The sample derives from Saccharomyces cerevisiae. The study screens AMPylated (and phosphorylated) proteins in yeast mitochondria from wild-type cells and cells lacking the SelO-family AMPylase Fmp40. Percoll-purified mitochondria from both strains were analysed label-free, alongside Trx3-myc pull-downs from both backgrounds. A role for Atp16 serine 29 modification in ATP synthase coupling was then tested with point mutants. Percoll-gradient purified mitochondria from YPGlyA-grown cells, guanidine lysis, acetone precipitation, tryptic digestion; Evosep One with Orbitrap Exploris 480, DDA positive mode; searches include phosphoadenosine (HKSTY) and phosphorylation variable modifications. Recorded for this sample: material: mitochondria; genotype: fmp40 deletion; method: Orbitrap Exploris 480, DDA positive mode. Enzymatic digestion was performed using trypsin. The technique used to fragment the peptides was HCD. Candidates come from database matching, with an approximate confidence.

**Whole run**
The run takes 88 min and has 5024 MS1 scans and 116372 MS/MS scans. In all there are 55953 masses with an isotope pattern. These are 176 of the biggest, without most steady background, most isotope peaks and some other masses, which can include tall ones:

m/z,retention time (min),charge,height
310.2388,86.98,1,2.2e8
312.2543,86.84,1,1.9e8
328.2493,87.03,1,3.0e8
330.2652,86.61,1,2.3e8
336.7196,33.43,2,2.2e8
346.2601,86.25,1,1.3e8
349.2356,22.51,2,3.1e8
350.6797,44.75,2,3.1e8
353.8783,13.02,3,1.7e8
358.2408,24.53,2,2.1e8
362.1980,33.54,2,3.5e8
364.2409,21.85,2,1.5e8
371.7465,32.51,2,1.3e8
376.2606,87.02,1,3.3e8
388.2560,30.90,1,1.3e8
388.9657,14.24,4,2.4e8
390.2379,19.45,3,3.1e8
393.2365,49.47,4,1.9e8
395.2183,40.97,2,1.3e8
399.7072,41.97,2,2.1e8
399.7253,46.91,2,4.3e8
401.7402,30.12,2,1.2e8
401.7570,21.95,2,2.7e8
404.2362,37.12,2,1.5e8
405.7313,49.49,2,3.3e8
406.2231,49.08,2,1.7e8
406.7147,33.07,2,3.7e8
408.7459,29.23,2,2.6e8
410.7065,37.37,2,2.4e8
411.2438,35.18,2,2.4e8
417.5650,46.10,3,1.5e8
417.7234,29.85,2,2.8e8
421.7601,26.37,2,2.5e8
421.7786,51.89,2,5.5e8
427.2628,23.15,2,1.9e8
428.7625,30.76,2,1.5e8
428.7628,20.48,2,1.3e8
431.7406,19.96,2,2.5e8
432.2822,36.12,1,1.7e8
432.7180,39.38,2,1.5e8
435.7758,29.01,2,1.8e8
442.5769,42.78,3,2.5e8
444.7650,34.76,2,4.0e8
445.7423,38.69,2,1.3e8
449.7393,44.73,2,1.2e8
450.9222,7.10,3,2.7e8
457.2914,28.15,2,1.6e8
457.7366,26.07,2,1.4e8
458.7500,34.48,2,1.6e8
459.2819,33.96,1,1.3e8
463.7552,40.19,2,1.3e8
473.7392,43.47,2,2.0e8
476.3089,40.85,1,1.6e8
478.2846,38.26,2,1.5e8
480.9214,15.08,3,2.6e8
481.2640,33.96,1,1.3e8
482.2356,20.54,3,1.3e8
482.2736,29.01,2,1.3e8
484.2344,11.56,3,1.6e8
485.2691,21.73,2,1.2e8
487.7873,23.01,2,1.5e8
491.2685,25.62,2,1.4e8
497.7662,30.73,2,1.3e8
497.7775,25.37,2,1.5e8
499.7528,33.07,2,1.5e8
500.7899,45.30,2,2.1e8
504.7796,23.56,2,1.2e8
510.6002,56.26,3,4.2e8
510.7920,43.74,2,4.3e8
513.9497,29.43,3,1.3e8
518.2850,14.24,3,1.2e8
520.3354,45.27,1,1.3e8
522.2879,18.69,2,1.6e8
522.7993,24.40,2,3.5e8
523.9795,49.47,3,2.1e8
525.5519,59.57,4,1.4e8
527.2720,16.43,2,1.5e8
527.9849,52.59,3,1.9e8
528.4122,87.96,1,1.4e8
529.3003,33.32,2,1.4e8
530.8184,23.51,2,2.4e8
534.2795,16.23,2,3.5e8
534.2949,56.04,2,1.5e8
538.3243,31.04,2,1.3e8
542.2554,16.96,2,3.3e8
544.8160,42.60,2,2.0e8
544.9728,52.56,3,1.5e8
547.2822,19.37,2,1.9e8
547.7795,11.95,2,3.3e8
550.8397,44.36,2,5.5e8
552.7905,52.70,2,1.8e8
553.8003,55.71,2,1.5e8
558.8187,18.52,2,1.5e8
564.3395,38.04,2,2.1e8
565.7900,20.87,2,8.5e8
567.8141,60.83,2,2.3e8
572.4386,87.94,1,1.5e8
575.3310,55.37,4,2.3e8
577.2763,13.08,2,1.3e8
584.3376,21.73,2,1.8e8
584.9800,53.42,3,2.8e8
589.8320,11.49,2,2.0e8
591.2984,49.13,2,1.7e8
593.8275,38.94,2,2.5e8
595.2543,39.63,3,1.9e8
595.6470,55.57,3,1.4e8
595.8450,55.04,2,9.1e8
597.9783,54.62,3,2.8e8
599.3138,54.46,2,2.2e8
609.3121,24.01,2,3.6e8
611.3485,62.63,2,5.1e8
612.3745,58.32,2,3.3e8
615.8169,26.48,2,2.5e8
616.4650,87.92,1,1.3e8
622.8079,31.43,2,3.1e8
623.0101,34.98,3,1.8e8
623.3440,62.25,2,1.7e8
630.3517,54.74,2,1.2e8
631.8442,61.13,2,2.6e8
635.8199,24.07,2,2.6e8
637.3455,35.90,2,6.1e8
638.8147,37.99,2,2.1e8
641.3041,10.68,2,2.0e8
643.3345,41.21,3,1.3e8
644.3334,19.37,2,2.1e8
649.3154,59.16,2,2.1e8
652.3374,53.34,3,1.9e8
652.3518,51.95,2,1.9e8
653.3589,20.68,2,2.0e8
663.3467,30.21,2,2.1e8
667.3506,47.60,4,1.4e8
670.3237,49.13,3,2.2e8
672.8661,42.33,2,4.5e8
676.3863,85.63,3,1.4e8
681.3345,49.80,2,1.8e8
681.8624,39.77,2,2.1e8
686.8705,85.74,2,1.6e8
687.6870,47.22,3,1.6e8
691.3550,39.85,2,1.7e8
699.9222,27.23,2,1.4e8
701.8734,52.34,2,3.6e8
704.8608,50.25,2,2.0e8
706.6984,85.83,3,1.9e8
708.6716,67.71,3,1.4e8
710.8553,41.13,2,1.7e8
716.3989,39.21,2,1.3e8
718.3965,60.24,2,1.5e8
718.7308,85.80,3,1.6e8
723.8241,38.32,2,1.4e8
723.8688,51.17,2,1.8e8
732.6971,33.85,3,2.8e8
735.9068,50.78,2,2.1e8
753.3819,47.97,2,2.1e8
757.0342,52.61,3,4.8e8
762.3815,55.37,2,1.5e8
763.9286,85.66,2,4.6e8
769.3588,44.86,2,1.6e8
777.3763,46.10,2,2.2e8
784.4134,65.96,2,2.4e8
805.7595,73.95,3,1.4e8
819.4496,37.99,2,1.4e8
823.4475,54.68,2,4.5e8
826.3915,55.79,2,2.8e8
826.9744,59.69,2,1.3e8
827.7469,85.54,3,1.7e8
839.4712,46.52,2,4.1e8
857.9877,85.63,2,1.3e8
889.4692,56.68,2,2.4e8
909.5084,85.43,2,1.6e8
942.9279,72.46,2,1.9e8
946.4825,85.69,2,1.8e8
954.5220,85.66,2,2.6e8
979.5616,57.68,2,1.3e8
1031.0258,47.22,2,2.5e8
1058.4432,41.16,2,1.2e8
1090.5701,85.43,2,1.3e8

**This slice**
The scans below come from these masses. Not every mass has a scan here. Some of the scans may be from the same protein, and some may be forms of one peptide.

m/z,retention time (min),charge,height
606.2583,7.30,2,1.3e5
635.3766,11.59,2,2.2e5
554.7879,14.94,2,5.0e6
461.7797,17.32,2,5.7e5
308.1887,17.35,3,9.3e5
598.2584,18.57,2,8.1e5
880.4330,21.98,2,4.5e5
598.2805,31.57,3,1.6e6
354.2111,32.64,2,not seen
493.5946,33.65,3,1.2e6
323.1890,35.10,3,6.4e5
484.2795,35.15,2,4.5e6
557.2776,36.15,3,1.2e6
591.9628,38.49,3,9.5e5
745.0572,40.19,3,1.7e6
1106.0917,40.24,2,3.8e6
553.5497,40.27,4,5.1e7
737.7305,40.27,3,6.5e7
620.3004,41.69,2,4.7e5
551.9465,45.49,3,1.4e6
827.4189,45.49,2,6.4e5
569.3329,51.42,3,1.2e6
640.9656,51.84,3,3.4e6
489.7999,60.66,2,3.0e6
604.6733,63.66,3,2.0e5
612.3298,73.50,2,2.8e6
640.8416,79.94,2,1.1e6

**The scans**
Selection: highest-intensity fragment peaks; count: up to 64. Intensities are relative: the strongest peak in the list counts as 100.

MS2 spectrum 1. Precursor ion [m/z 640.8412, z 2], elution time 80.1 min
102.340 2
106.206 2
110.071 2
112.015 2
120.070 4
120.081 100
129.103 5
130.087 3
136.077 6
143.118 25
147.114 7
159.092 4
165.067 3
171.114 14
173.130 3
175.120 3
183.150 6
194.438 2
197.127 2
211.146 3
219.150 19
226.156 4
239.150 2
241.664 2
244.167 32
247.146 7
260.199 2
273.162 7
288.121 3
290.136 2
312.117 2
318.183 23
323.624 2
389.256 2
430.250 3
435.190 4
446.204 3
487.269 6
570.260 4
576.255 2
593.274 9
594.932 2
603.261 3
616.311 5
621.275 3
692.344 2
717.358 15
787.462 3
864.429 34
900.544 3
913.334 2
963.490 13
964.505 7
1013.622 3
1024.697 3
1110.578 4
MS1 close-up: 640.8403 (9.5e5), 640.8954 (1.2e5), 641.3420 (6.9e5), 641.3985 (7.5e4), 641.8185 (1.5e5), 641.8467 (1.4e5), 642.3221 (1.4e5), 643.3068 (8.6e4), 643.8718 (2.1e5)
Candidates, best first:
1. GLFVFTEGWPK (confidence 99%)
Fragment ions: 147.114 y1, 244.167 y2, 430.250 y3, 487.269 y4, 616.311 y5, 717.358 y6, 864.429 y7, 963.490 y8, 1110.578 y9, 171.114 b2, 318.183 b3, 129.103 y1-H2O, 130.087 y1-NH3, 226.156 y2-H2O, 143.118 a2, 219.150 internal FV-CO, 247.146 internal FV, 288.121 internal TEG, 435.190 internal FTEG, 120.081 F immonium, 159.092 W immonium

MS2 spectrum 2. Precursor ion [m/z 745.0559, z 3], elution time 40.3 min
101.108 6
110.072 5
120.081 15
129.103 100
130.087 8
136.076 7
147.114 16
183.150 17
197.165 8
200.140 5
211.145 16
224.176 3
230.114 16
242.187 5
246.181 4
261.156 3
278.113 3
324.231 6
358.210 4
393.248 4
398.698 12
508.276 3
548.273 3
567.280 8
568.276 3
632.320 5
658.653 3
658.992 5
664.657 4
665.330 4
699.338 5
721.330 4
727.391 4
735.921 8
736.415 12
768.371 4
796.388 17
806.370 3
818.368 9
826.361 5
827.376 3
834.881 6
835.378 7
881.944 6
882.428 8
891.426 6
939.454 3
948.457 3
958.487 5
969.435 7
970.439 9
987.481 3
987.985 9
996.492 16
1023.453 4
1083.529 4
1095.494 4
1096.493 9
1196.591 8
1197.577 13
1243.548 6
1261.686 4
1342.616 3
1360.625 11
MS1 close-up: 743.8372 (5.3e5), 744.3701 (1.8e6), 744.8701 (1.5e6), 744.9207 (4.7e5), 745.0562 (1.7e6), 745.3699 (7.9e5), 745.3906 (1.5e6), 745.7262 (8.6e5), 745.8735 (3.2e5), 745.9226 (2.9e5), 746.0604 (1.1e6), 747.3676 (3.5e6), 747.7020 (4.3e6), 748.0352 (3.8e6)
Candidates, best first:
1. KIPLLGPTLEDHTPPEDKPN, carrying a sodium ion in place of a proton (+21.982 Da) at an undetermined site (confidence 40%)
Fragment ions: 230.114 y2, 358.210 y3, 699.338 y6, 796.388 y7, 398.698 y7++, 806.370 y14++, 834.881 y15++, 891.426 y16++, 996.492 y18++, 242.187 b2, 826.361 y15-NH3++, 939.454 y17-NH3++, 987.481 y18-H2O++, 987.985 y18-NH3++, 224.176 b2-H2O, 101.108 a1, 324.231 internal IPL, 567.280 internal PPEDK, 110.072 H immonium, 835.378 y15++ 13C

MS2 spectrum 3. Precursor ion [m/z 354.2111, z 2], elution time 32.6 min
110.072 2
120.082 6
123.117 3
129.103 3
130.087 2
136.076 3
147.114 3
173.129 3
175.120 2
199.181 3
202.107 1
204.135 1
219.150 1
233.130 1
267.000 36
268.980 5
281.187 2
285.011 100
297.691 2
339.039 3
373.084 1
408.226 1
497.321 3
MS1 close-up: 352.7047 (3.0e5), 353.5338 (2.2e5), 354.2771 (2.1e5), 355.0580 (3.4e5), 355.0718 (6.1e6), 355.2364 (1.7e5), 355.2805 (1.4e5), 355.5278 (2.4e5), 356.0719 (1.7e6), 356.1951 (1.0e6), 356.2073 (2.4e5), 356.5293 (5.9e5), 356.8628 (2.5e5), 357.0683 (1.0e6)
Candidates, best first:
1. VSIFGGK (confidence 90%)
Fragment ions: 147.114 y1, 204.135 y2, 408.226 y4, 129.103 y1-H2O, 130.087 y1-NH3, 120.082 F immonium

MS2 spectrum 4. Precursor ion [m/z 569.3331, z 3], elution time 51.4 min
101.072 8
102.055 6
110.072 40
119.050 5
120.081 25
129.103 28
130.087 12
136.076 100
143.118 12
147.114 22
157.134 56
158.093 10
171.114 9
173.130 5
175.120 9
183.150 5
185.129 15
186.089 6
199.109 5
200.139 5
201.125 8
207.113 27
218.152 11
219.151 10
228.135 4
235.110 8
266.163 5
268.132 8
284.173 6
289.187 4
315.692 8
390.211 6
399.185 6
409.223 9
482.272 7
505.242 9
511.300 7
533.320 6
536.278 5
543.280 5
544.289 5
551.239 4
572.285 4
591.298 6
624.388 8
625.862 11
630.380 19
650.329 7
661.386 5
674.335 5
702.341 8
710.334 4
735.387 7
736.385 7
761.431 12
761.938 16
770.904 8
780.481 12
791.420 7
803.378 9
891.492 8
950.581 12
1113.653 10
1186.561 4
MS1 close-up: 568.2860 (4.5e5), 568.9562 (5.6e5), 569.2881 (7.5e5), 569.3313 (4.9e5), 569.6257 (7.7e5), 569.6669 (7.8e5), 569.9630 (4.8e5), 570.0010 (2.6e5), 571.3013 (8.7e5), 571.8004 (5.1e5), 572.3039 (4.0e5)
Candidates, best first:
1. ALSLAHYGIGVINLHK (confidence 99%)
Fragment ions: 147.114 y1, 284.173 y2, 511.300 y4, 624.388 y5, 780.481 y7, 950.581 y9, 1113.653 y10, 625.862 y11++, 661.386 y12++, 761.431 y14++, 185.129 b2, 129.103 y1-H2O, 130.087 y1-NH3, 266.163 y2-H2O, 157.134 a2, 143.118 internal GI-CO, 171.114 internal GI, 173.130 internal LS-CO, 200.139 internal IN-CO, 201.125 internal LS, 228.135 internal IN, 409.223 internal SLAH, 110.072 H immonium, 136.076 Y immonium, 761.938 y14++ 13C

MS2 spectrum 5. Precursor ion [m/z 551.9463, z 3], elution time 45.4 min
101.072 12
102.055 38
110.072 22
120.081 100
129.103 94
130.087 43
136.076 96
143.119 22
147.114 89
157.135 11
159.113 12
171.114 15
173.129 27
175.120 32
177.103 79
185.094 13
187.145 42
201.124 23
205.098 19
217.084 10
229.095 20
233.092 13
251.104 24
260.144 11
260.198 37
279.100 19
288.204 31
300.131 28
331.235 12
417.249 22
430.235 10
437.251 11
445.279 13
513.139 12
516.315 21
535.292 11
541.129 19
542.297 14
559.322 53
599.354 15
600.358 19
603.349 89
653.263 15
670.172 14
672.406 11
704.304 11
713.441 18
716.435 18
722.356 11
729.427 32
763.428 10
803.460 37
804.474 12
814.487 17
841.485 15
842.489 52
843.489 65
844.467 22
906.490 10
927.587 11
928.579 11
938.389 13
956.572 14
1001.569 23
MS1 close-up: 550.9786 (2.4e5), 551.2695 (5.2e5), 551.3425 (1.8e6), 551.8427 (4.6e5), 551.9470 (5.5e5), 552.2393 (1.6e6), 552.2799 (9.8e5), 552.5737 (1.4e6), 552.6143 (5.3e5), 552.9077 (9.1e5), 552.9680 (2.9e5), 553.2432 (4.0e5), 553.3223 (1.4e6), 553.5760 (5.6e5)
Candidates, best first:
1. YDMKDPTSLSVELR (confidence 99%)
Fragment ions: 175.120 y1, 288.204 y2, 417.249 y3, 516.315 y4, 603.349 y5, 716.435 y6, 803.460 y7, 1001.569 y9, 279.100 b2, 653.263 b5, 938.389 b8, 251.104 a2, 102.055 E immonium, 136.076 Y immonium

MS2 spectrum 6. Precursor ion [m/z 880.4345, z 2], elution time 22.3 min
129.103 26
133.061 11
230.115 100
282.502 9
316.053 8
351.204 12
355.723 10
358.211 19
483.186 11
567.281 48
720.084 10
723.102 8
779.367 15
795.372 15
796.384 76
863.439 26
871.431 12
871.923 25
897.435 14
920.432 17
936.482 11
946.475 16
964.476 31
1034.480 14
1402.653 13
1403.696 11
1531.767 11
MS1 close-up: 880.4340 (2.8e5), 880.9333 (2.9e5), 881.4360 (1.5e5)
Candidates, best first:
1. LGPTLEDHTPPEDKPN (confidence 90%)
Fragment ions: 133.061 y1, 230.115 y2, 358.211 y3, 796.384 y7, 897.435 y8, 795.372 y14++, 863.439 b8, 964.476 b9, 1402.653 b13, 779.367 y7-NH3, 351.204 b4-H2O, 946.475 b9-H2O, 936.482 a9, 871.431 precursor-H2O++, 871.923 precursor-NH3++, 483.186 internal EDHT, 567.281 internal PPEDK

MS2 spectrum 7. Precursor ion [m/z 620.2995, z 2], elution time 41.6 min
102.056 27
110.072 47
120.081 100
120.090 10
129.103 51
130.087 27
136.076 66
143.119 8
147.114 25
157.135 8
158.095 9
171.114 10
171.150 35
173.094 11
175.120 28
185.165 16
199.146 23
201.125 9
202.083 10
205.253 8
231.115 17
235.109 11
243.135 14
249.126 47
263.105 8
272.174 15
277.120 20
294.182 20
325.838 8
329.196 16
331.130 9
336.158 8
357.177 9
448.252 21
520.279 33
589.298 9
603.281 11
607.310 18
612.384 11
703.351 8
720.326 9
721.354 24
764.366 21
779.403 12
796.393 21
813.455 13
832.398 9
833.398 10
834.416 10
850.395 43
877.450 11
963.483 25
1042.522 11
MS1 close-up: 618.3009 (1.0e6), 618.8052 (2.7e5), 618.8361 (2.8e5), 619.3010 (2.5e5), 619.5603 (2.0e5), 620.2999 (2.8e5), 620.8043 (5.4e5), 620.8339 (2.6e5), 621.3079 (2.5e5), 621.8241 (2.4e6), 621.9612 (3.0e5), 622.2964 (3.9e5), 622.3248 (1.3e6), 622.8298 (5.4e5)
Candidates, best first:
1. EFLENSPEFK (confidence 99%)
Fragment ions: 147.114 y1, 294.182 y2, 520.279 y4, 607.310 y5, 721.354 y6, 850.395 y7, 963.483 y8, 277.120 b2, 720.326 b6, 129.103 y1-H2O, 130.087 y1-NH3, 589.298 y5-H2O, 703.351 y6-H2O, 832.398 y7-H2O, 102.056 a1, 249.126 a2, 202.083 internal NS, 243.135 internal LE, 357.177 internal LEN, 120.081 F immonium, 833.398 y7-H2O 13C

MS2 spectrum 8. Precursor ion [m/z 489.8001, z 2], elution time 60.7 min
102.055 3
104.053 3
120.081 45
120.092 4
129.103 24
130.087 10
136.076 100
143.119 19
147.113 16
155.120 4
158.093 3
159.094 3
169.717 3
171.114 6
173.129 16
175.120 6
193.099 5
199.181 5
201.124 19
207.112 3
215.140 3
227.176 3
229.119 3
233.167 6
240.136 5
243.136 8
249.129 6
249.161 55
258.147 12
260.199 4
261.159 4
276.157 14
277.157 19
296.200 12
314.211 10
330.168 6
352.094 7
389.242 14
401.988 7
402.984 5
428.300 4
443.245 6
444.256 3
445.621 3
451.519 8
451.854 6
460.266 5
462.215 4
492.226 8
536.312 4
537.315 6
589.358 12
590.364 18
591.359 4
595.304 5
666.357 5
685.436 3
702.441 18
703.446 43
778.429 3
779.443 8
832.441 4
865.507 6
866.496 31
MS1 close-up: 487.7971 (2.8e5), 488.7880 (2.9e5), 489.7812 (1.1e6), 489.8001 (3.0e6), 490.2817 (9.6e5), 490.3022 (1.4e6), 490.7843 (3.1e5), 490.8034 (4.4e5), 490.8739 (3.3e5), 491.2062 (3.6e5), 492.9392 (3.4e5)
Candidates, best first:
1. LYLSLLEK (confidence 99%)
Fragment ions: 147.113 y1, 276.157 y2, 389.242 y3, 589.358 y5, 702.441 y6, 865.507 y7, 277.157 b2, 590.364 b5, 703.446 b6, 129.103 y1-H2O, 130.087 y1-NH3, 258.147 y2-H2O, 685.436 b6-H2O, 249.161 a2, 173.129 internal LS-CO, 199.181 internal LL-CO, 201.124 internal LS, 215.140 internal LE-CO, 227.176 internal LL, 243.136 internal LE, 296.200 internal LSL-H2O, 314.211 internal LSL, 102.055 E immonium, 136.076 Y immonium

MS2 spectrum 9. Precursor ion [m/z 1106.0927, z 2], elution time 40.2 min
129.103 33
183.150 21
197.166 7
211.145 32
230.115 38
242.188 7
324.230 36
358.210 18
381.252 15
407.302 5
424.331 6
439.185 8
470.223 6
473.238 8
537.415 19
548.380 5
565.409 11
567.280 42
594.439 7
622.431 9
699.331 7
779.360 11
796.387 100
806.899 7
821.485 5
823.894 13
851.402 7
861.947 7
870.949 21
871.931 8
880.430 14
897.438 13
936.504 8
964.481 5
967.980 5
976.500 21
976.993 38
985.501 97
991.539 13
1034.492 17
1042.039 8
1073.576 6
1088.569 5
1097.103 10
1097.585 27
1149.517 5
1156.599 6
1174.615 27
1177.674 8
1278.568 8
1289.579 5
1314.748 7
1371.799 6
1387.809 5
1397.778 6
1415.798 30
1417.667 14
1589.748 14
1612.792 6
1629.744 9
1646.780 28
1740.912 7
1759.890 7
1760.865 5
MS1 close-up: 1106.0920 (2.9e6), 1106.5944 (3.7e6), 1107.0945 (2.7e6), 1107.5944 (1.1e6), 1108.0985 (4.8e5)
Compared with scan 6, the neutral mass is about 451.32 Da heavier. Recurring here: that scan's y2, y3, y7 and y8. Moved by the same mass: that scan's b8 to 1314.748 (b12 here), b9 to 1415.798 (b13 here).
Candidates, best first:
1. KIPLLGPTLEDHTPPEDKPN (confidence 99%)
Fragment ions: 230.115 y2, 358.210 y3, 473.238 y4, 699.331 y6, 796.387 y7, 897.438 y8, 1034.492 y9, 1149.517 y10, 1278.568 y11, 1589.748 y14, 1646.780 y15, 823.894 y15++, 880.430 y16++, 985.501 y18++, 1042.039 y19++, 242.188 b2, 565.409 b5, 622.431 b6, 1177.674 b11, 1314.748 b12, 1415.798 b13, 991.539 b18++, 779.360 y7-NH3, 1629.744 y15-NH3, 871.931 y16-NH3++, 976.500 y18-H2O++, 976.993 y18-NH3++, 548.380 b5-NH3, 1397.778 b13-H2O, 537.415 a5, 594.439 a6, 1387.809 a13, 1097.585 precursor-NH3++, 183.150 internal IP-CO, 211.145 internal IP, 324.230 internal IPL, 381.252 internal PLLG, 439.185 internal PPED, 470.223 internal PEDK, 567.280 internal PPEDK

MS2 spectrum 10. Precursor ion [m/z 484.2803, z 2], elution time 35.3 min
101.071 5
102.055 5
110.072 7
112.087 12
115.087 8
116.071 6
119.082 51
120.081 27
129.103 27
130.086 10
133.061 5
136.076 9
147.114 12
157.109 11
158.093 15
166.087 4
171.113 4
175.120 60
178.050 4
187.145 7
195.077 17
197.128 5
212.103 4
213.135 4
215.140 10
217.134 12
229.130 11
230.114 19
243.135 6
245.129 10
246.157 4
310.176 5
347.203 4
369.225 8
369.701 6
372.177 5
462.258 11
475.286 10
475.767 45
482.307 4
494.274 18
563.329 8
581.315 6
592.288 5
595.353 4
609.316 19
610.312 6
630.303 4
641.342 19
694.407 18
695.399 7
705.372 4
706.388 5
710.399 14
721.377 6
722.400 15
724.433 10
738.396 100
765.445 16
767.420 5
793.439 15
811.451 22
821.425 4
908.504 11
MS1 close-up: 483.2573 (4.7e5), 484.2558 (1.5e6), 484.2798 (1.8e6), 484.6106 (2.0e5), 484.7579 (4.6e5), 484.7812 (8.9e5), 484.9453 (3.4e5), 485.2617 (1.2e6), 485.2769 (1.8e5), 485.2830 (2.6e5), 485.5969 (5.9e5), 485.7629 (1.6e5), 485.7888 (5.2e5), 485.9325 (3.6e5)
Candidates, best first:
1. RTFGFLAR (confidence 99%)
Fragment ions: 175.120 y1, 246.157 y2, 563.329 y5, 710.399 y6, 811.451 y7, 609.316 b5, 722.400 b6, 793.439 b7, 157.109 y1-H2O, 158.093 y1-NH3, 229.130 y2-NH3, 592.288 b5-NH3, 705.372 b6-NH3, 694.407 a6, 765.445 a7, 475.767 precursor-NH3++, 112.087 R-NH3 immonium, 120.081 F immonium

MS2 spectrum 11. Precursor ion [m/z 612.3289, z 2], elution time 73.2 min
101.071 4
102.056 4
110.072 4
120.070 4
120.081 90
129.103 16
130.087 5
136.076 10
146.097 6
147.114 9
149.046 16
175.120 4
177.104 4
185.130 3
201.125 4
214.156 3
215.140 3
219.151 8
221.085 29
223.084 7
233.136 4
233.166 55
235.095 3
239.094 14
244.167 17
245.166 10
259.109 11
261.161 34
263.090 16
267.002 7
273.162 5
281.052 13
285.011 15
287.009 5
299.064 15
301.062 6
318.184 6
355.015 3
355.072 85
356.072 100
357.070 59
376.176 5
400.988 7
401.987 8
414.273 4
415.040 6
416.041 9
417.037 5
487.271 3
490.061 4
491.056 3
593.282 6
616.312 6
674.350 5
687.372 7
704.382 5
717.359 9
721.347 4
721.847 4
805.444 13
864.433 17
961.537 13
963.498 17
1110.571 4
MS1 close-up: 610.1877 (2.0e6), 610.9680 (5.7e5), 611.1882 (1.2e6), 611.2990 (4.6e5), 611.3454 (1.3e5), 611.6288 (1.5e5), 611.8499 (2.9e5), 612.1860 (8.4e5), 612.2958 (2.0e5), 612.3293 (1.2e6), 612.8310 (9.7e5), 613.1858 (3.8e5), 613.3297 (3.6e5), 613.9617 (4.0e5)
Relative to scan 1, this peptide measures about 57.02 Da lighter. The peaks in common include that scan's y1, y2, y4, y5, y6, y7, y8 and y9. Shifted by that mass: scan 1's b3 to 261.161 (b2 here).
Candidates, best first:
1. LFVFTEGWPK (confidence 99%)
Fragment ions: 147.114 y1, 244.167 y2, 487.271 y4, 616.312 y5, 717.359 y6, 864.433 y7, 963.498 y8, 1110.571 y9, 261.161 b2, 129.103 y1-H2O, 130.087 y1-NH3, 233.166 a2, 102.056 E immonium, 120.081 F immonium

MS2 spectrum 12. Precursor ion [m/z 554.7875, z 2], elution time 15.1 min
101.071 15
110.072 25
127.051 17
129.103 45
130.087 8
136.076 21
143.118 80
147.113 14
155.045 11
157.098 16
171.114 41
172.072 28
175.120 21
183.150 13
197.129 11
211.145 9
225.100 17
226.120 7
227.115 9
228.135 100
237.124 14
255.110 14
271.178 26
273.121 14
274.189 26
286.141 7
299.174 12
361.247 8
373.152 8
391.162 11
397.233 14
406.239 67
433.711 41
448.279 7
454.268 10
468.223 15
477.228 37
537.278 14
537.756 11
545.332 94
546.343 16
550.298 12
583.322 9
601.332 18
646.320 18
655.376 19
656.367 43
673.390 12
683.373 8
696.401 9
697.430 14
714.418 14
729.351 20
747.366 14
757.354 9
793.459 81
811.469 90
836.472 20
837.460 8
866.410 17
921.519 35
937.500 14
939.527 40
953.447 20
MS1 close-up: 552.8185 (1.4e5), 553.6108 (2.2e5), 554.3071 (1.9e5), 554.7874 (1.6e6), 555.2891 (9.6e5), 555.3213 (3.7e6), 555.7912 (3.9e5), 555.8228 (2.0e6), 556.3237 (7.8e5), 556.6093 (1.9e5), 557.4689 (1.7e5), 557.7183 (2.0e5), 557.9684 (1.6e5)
Candidates, best first:
1. GNTYQPSTLK (confidence 99%)
Fragment ions: 147.113 y1, 361.247 y3, 448.279 y4, 545.332 y5, 673.390 y6, 937.500 y8, 172.072 b2, 273.121 b3, 129.103 y1-H2O, 130.087 y1-NH3, 655.376 y6-H2O, 656.367 y6-NH3, 155.045 b2-NH3, 255.110 b3-H2O, 286.141 internal PST, 101.071 Q immonium, 136.076 Y immonium

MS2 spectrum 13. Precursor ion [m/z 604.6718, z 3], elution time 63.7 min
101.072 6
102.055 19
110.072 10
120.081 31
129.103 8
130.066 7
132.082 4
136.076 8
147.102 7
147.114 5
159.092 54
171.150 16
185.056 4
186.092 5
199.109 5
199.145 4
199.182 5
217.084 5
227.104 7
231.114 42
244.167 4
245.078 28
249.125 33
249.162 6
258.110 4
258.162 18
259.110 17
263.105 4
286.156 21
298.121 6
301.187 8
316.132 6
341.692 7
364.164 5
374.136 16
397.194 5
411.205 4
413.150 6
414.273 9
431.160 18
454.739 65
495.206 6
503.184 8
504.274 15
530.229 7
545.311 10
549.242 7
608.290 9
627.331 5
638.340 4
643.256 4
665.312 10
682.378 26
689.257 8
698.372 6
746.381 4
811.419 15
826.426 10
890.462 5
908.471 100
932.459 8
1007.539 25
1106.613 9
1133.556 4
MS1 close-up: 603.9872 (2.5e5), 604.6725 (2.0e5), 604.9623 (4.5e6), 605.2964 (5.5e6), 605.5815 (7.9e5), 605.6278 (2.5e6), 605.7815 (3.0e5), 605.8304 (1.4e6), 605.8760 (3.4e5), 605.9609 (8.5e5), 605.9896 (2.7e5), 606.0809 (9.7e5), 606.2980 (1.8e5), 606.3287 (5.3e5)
Candidates, best first: no confident match

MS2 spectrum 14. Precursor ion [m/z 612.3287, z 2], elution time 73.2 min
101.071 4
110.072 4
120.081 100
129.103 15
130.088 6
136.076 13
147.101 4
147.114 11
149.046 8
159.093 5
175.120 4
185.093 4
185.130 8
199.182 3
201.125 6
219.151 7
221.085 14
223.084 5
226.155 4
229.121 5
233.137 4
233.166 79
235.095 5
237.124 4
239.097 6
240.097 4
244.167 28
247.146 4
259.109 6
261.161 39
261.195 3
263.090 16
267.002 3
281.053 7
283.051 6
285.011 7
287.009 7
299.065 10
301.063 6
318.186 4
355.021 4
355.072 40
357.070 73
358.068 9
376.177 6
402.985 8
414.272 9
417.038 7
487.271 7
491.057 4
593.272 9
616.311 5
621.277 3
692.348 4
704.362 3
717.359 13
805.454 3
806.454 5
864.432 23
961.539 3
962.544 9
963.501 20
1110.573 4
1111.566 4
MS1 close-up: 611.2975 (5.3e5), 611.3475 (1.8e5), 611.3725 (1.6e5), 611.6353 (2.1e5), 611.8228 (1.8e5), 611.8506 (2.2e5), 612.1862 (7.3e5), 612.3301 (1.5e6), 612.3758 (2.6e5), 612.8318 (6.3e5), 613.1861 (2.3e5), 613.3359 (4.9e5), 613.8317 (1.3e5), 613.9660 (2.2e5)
Same precursor as scan 11 and at about the same time. The peaks in common include scan 11's y1, y2, y4, y5, y6, y7, y8 and y9.
Candidates, best first:
1. LFVFTEGWPK (confidence 99%)
Fragment ions: 147.114 y1, 244.167 y2, 487.271 y4, 616.311 y5, 717.359 y6, 864.432 y7, 963.501 y8, 1110.573 y9, 261.161 b2, 129.103 y1-H2O, 130.088 y1-NH3, 226.155 y2-H2O, 233.166 a2, 219.151 internal FV-CO, 247.146 internal FV, 120.081 F immonium, 159.093 W immonium

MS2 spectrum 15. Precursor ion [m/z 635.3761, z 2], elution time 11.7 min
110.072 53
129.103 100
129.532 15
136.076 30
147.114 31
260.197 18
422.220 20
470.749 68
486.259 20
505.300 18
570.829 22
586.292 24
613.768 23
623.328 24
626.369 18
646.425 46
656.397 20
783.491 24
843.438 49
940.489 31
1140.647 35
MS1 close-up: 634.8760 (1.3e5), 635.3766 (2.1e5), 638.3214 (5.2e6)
Candidates, best first: none found

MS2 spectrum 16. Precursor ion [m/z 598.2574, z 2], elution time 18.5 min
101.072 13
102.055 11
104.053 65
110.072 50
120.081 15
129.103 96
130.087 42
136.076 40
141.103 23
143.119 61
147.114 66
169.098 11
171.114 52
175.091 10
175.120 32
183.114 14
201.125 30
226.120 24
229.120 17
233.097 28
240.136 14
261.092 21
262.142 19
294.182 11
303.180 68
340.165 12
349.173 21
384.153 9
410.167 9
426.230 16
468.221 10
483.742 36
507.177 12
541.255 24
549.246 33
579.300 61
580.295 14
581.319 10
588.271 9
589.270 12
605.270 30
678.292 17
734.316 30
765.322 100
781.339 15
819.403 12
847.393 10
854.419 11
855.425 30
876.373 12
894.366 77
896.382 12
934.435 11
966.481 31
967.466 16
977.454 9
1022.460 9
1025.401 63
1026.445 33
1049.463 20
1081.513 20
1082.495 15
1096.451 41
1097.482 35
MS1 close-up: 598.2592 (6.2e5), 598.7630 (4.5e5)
Candidates, best first:
1. VAMESEMDQR (confidence 90%)
Fragment ions: 175.120 y1, 303.180 y2, 549.246 y4, 678.292 y5, 765.322 y6, 894.366 y7, 1025.401 y8, 1096.451 y9, 171.114 b2, 143.119 a2, 101.072 Q immonium, 102.055 E immonium, 104.053 M immonium

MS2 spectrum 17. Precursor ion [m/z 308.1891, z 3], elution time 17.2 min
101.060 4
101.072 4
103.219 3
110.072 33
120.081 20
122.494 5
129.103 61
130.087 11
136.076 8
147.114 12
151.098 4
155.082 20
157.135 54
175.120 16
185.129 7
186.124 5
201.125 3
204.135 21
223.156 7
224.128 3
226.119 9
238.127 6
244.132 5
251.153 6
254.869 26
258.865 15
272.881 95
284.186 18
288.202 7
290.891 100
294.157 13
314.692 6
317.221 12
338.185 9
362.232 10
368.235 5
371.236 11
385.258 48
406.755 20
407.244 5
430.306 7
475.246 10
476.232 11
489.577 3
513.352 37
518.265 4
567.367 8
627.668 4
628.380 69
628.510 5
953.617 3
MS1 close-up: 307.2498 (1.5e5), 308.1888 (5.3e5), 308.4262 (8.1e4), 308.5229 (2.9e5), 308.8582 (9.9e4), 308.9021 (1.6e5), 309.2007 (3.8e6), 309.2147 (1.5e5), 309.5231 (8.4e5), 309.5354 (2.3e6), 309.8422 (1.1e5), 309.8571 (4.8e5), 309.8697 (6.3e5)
Candidates, best first:
1. QAGVHILGK (confidence 99%)
Fragment ions: 147.114 y1, 204.135 y2, 317.221 y3, 430.306 y4, 567.367 y5, 284.186 y5++, 362.232 y7++, 129.103 y1-H2O, 130.087 y1-NH3, 186.124 y2-H2O, 338.185 b4-H2O, 475.246 b5-H2O, 476.232 b5-NH3, 238.127 b5-H2O++, 101.072 a1, 110.072 H immonium

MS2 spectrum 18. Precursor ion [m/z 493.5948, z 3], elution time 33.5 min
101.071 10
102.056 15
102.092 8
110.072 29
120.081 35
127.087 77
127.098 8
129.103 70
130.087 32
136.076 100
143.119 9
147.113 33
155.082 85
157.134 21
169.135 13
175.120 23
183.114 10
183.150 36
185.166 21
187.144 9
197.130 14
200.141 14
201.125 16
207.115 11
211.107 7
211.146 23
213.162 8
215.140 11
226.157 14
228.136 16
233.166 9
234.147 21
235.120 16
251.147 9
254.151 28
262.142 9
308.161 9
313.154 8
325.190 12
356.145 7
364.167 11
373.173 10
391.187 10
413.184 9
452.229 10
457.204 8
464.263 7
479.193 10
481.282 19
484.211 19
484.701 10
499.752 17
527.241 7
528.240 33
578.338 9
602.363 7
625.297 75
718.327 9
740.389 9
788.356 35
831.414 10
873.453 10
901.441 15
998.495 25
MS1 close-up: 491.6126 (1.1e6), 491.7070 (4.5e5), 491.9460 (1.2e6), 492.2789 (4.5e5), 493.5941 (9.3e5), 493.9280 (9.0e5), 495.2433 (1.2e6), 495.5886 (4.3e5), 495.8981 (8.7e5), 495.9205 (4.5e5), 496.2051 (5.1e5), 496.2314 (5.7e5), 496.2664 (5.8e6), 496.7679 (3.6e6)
Candidates, best first:
1. GPVINPLYPHEDK (confidence 99%)
Fragment ions: 147.113 y1, 262.142 y2, 391.187 y3, 528.240 y4, 625.297 y5, 313.154 y5++, 788.356 y6, 901.441 y7, 998.495 y8, 499.752 y8++, 155.082 b2, 254.151 b3, 481.282 b5, 578.338 b6, 129.103 y1-H2O, 130.087 y1-NH3, 373.173 y3-H2O, 127.087 a2, 226.157 a3, 169.135 internal PV-CO, 183.150 internal PL-CO, 185.166 internal VI-CO, 197.130 internal PV, 200.141 internal IN-CO, 211.146 internal PL, 213.162 internal VI, 228.136 internal IN, 235.120 internal PH, 325.190 internal INP, 479.193 internal PHED, 102.056 E immonium, 110.072 H immonium, 136.076 Y immonium

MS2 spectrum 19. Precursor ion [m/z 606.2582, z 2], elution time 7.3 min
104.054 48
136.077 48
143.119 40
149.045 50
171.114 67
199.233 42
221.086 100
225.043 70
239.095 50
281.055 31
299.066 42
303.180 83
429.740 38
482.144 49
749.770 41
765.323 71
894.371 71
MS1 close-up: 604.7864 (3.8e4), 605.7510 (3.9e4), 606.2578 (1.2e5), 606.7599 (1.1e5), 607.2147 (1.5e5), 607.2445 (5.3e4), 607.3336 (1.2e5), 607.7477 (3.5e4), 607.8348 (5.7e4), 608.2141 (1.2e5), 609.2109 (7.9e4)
Relative to scan 16, this peptide measures about 16.00 Da heavier. The peaks in common include that scan's b2, y2, y6 and y7.
Candidates, best first:
1. VAM(+15.99)ESEMDQR (confidence 90%)
Fragment ions: 303.180 y2, 765.323 y6, 894.371 y7, 171.114 b2, 143.119 a2, 104.054 M immonium

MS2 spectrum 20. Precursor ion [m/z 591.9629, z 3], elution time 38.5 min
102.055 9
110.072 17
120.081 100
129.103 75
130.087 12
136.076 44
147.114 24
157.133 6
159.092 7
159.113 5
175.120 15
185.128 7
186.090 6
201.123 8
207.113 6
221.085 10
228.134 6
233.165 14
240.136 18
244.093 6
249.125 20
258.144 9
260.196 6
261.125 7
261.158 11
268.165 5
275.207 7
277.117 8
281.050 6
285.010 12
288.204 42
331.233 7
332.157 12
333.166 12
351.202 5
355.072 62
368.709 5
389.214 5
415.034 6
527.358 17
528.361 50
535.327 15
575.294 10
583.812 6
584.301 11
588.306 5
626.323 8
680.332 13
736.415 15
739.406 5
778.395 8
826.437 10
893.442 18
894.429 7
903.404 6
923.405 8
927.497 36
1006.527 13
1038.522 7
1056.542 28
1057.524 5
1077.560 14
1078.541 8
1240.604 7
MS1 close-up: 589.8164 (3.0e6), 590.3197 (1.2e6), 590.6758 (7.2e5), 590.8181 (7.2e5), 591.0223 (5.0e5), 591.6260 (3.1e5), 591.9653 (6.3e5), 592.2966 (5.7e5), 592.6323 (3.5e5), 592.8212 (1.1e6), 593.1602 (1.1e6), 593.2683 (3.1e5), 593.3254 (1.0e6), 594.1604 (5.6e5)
Candidates, best first:
1. FEGSLYAIDNEPYKK (confidence 99%)
Fragment ions: 147.114 y1, 275.207 y2, 535.327 y4, 268.165 y4++, 778.395 y6, 893.442 y7, 1006.527 y8, 1077.560 y9, 1240.604 y10, 277.117 b2, 129.103 y1-H2O, 130.087 y1-NH3, 249.125 a2, 102.055 E immonium, 120.081 F immonium, 136.076 Y immonium
Further peaks fit a co-eluting peptide: KETSLFQGFK (2+, m/z 592.82): 258.144 b2, 351.202 y3, 927.497 y8, 1038.522 b9, 1056.542 y9

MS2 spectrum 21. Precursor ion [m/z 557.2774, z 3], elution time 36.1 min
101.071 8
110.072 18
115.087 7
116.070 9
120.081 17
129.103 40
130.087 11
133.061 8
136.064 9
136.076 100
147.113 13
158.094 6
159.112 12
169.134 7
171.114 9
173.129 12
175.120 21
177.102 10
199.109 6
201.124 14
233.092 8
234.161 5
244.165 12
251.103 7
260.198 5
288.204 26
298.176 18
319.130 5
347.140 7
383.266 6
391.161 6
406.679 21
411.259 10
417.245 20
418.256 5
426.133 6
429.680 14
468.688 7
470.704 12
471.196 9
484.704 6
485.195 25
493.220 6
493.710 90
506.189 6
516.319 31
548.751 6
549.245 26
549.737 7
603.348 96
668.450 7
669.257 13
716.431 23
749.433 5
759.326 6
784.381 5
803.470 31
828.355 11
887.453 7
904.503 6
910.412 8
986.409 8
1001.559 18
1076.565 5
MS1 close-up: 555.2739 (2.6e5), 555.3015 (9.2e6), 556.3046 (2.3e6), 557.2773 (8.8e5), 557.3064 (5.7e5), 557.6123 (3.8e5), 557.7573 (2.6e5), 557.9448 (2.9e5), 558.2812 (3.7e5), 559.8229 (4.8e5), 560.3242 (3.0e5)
Relative to scan 5, the neutral mass is about 15.99 Da heavier. The peaks in common include scan 5's y1, y2, y3, y4, y5, y6, y7 and y9. Moved by the same mass: that scan's b5 to 669.257.
Candidates, best first:
1. YDM(+15.99)KDPTSLSVELR (confidence 99%)
Fragment ions: 175.120 y1, 288.204 y2, 417.245 y3, 516.319 y4, 603.348 y5, 716.431 y6, 803.470 y7, 904.503 y8, 1001.559 y9, 426.133 b3, 669.257 b5, 158.094 y1-NH3, 468.688 b8-H2O++, 251.103 a2, 171.114 internal PT-CO, 173.129 internal SL-CO, 199.109 internal PT, 201.124 internal SL, 136.076 Y immonium

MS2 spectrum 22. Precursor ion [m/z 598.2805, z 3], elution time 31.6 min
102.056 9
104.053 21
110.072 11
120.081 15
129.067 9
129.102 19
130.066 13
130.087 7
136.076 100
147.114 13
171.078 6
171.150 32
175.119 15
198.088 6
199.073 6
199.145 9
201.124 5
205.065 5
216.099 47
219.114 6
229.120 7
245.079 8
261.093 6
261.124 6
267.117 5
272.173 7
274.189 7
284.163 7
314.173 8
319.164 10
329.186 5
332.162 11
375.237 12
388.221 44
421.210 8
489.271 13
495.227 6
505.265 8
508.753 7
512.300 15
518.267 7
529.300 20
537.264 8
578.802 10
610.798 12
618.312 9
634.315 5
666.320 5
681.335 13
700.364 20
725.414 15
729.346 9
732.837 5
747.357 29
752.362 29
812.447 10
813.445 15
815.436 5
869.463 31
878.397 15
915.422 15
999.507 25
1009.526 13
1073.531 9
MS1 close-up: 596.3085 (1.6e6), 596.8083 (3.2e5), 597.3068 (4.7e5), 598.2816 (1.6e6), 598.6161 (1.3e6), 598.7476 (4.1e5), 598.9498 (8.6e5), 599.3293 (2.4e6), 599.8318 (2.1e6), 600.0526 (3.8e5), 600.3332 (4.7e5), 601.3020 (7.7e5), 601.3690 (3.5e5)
Candidates, best first:
1. TNLDEFGM(+15.99)GSGGVHSIR (confidence 90%)
Fragment ions: 175.119 y1, 375.237 y3, 512.300 y4, 725.414 y7, 812.447 y8, 869.463 y9, 508.753 y10++, 1073.531 y11, 537.264 y11++, 610.798 y12++, 732.837 y14++, 216.099 b2, 329.186 b3, 1009.526 y11-CH4SO, 505.265 y11-CH4SO++, 578.802 y12-CH4SO++, 666.320 y13-H2O++, 198.088 b2-H2O, 199.073 b2-NH3, 102.056 E immonium, 104.053 M immonium, 110.072 H immonium, 120.081 F immonium
Further peaks fit a co-eluting peptide: KEYPYAYMEETPGSK (3+, m/z 598.28): 147.114 y1, 388.221 y4, 421.210 b3, 489.271 y5, 518.267 b4, 618.312 y6, 747.357 y7, 752.362 b6, 878.397 y8

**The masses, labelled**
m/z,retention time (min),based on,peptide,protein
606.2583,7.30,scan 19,VAM(+15.99)ESEMDQR,YKL133C
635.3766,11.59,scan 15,not assigned,-
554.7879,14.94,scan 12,GNTYQPSTLK,YDR115W
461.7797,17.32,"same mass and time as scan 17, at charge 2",QAGVHILGK,HER2
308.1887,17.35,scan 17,QAGVHILGK,HER2
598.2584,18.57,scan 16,VAMESEMDQR,YKL133C
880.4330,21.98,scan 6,LGPTLEDHTPPEDKPN,QCR10
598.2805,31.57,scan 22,TNLDEFGM(+15.99)GSGGVHSIR,HER2
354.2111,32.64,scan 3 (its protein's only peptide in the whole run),VSIFGGK,GPH1 (rests on one peptide)
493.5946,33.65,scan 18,GPVINPLYPHEDK,HER2
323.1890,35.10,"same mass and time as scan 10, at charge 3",RTFGFLAR,YDR115W
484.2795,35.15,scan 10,RTFGFLAR,YDR115W
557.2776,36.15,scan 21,YDM(+15.99)KDPTSLSVELR,HER2
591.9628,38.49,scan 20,FEGSLYAIDNEPYKK,YKL133C
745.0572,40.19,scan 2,KIPLLGPTLEDHTPPEDKPN with a sodium ion in place of a proton (+21.982 Da); the site is not settled (only a guess),"QCR10, if the peptide is right"
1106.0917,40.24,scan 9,KIPLLGPTLEDHTPPEDKPN,QCR10
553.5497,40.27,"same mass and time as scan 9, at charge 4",KIPLLGPTLEDHTPPEDKPN,QCR10
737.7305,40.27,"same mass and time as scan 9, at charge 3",KIPLLGPTLEDHTPPEDKPN,QCR10
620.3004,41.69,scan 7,EFLENSPEFK,YKL133C
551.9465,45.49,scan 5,YDMKDPTSLSVELR,HER2
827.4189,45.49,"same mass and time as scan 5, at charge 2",YDMKDPTSLSVELR,HER2
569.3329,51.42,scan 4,ALSLAHYGIGVINLHK,YKL133C
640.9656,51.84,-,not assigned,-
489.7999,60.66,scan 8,LYLSLLEK,HER2
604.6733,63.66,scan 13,not assigned,-
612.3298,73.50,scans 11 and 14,LFVFTEGWPK,QCR10
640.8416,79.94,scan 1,GLFVFTEGWPK,QCR10

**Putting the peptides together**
- Scans 1, 6, 9, 11 and 14: 4 peptides of Cytochrome b-c1 complex subunit 10, mitochondrial (QCR10, P37299). These scans cover residues 40-50 and 58-77 of its 77 residues. Scan 2 may belong here too.
- Scans 4, 7, 16, 19 and 20: 4 peptides of Protein MRG3-like (YKL133C, P36066). These scans cover residues 211-220, 339-353, 394-403 and 407-422 of its 463 residues.
- Scans 5, 8, 17, 18, 21 and 22: 5 peptides of Glutamyl-tRNA(Gln) amidotransferase subunit A, mitochondrial (HER2, Q03557). These scans cover residues 86-124, 209-222 and 255-262 of its 464 residues.
- Scans 10 and 12: 2 peptides of Large ribosomal subunit protein bL34m (YDR115W, Q04598). These scans cover residues 63-72 and 75-82 of its 105 residues.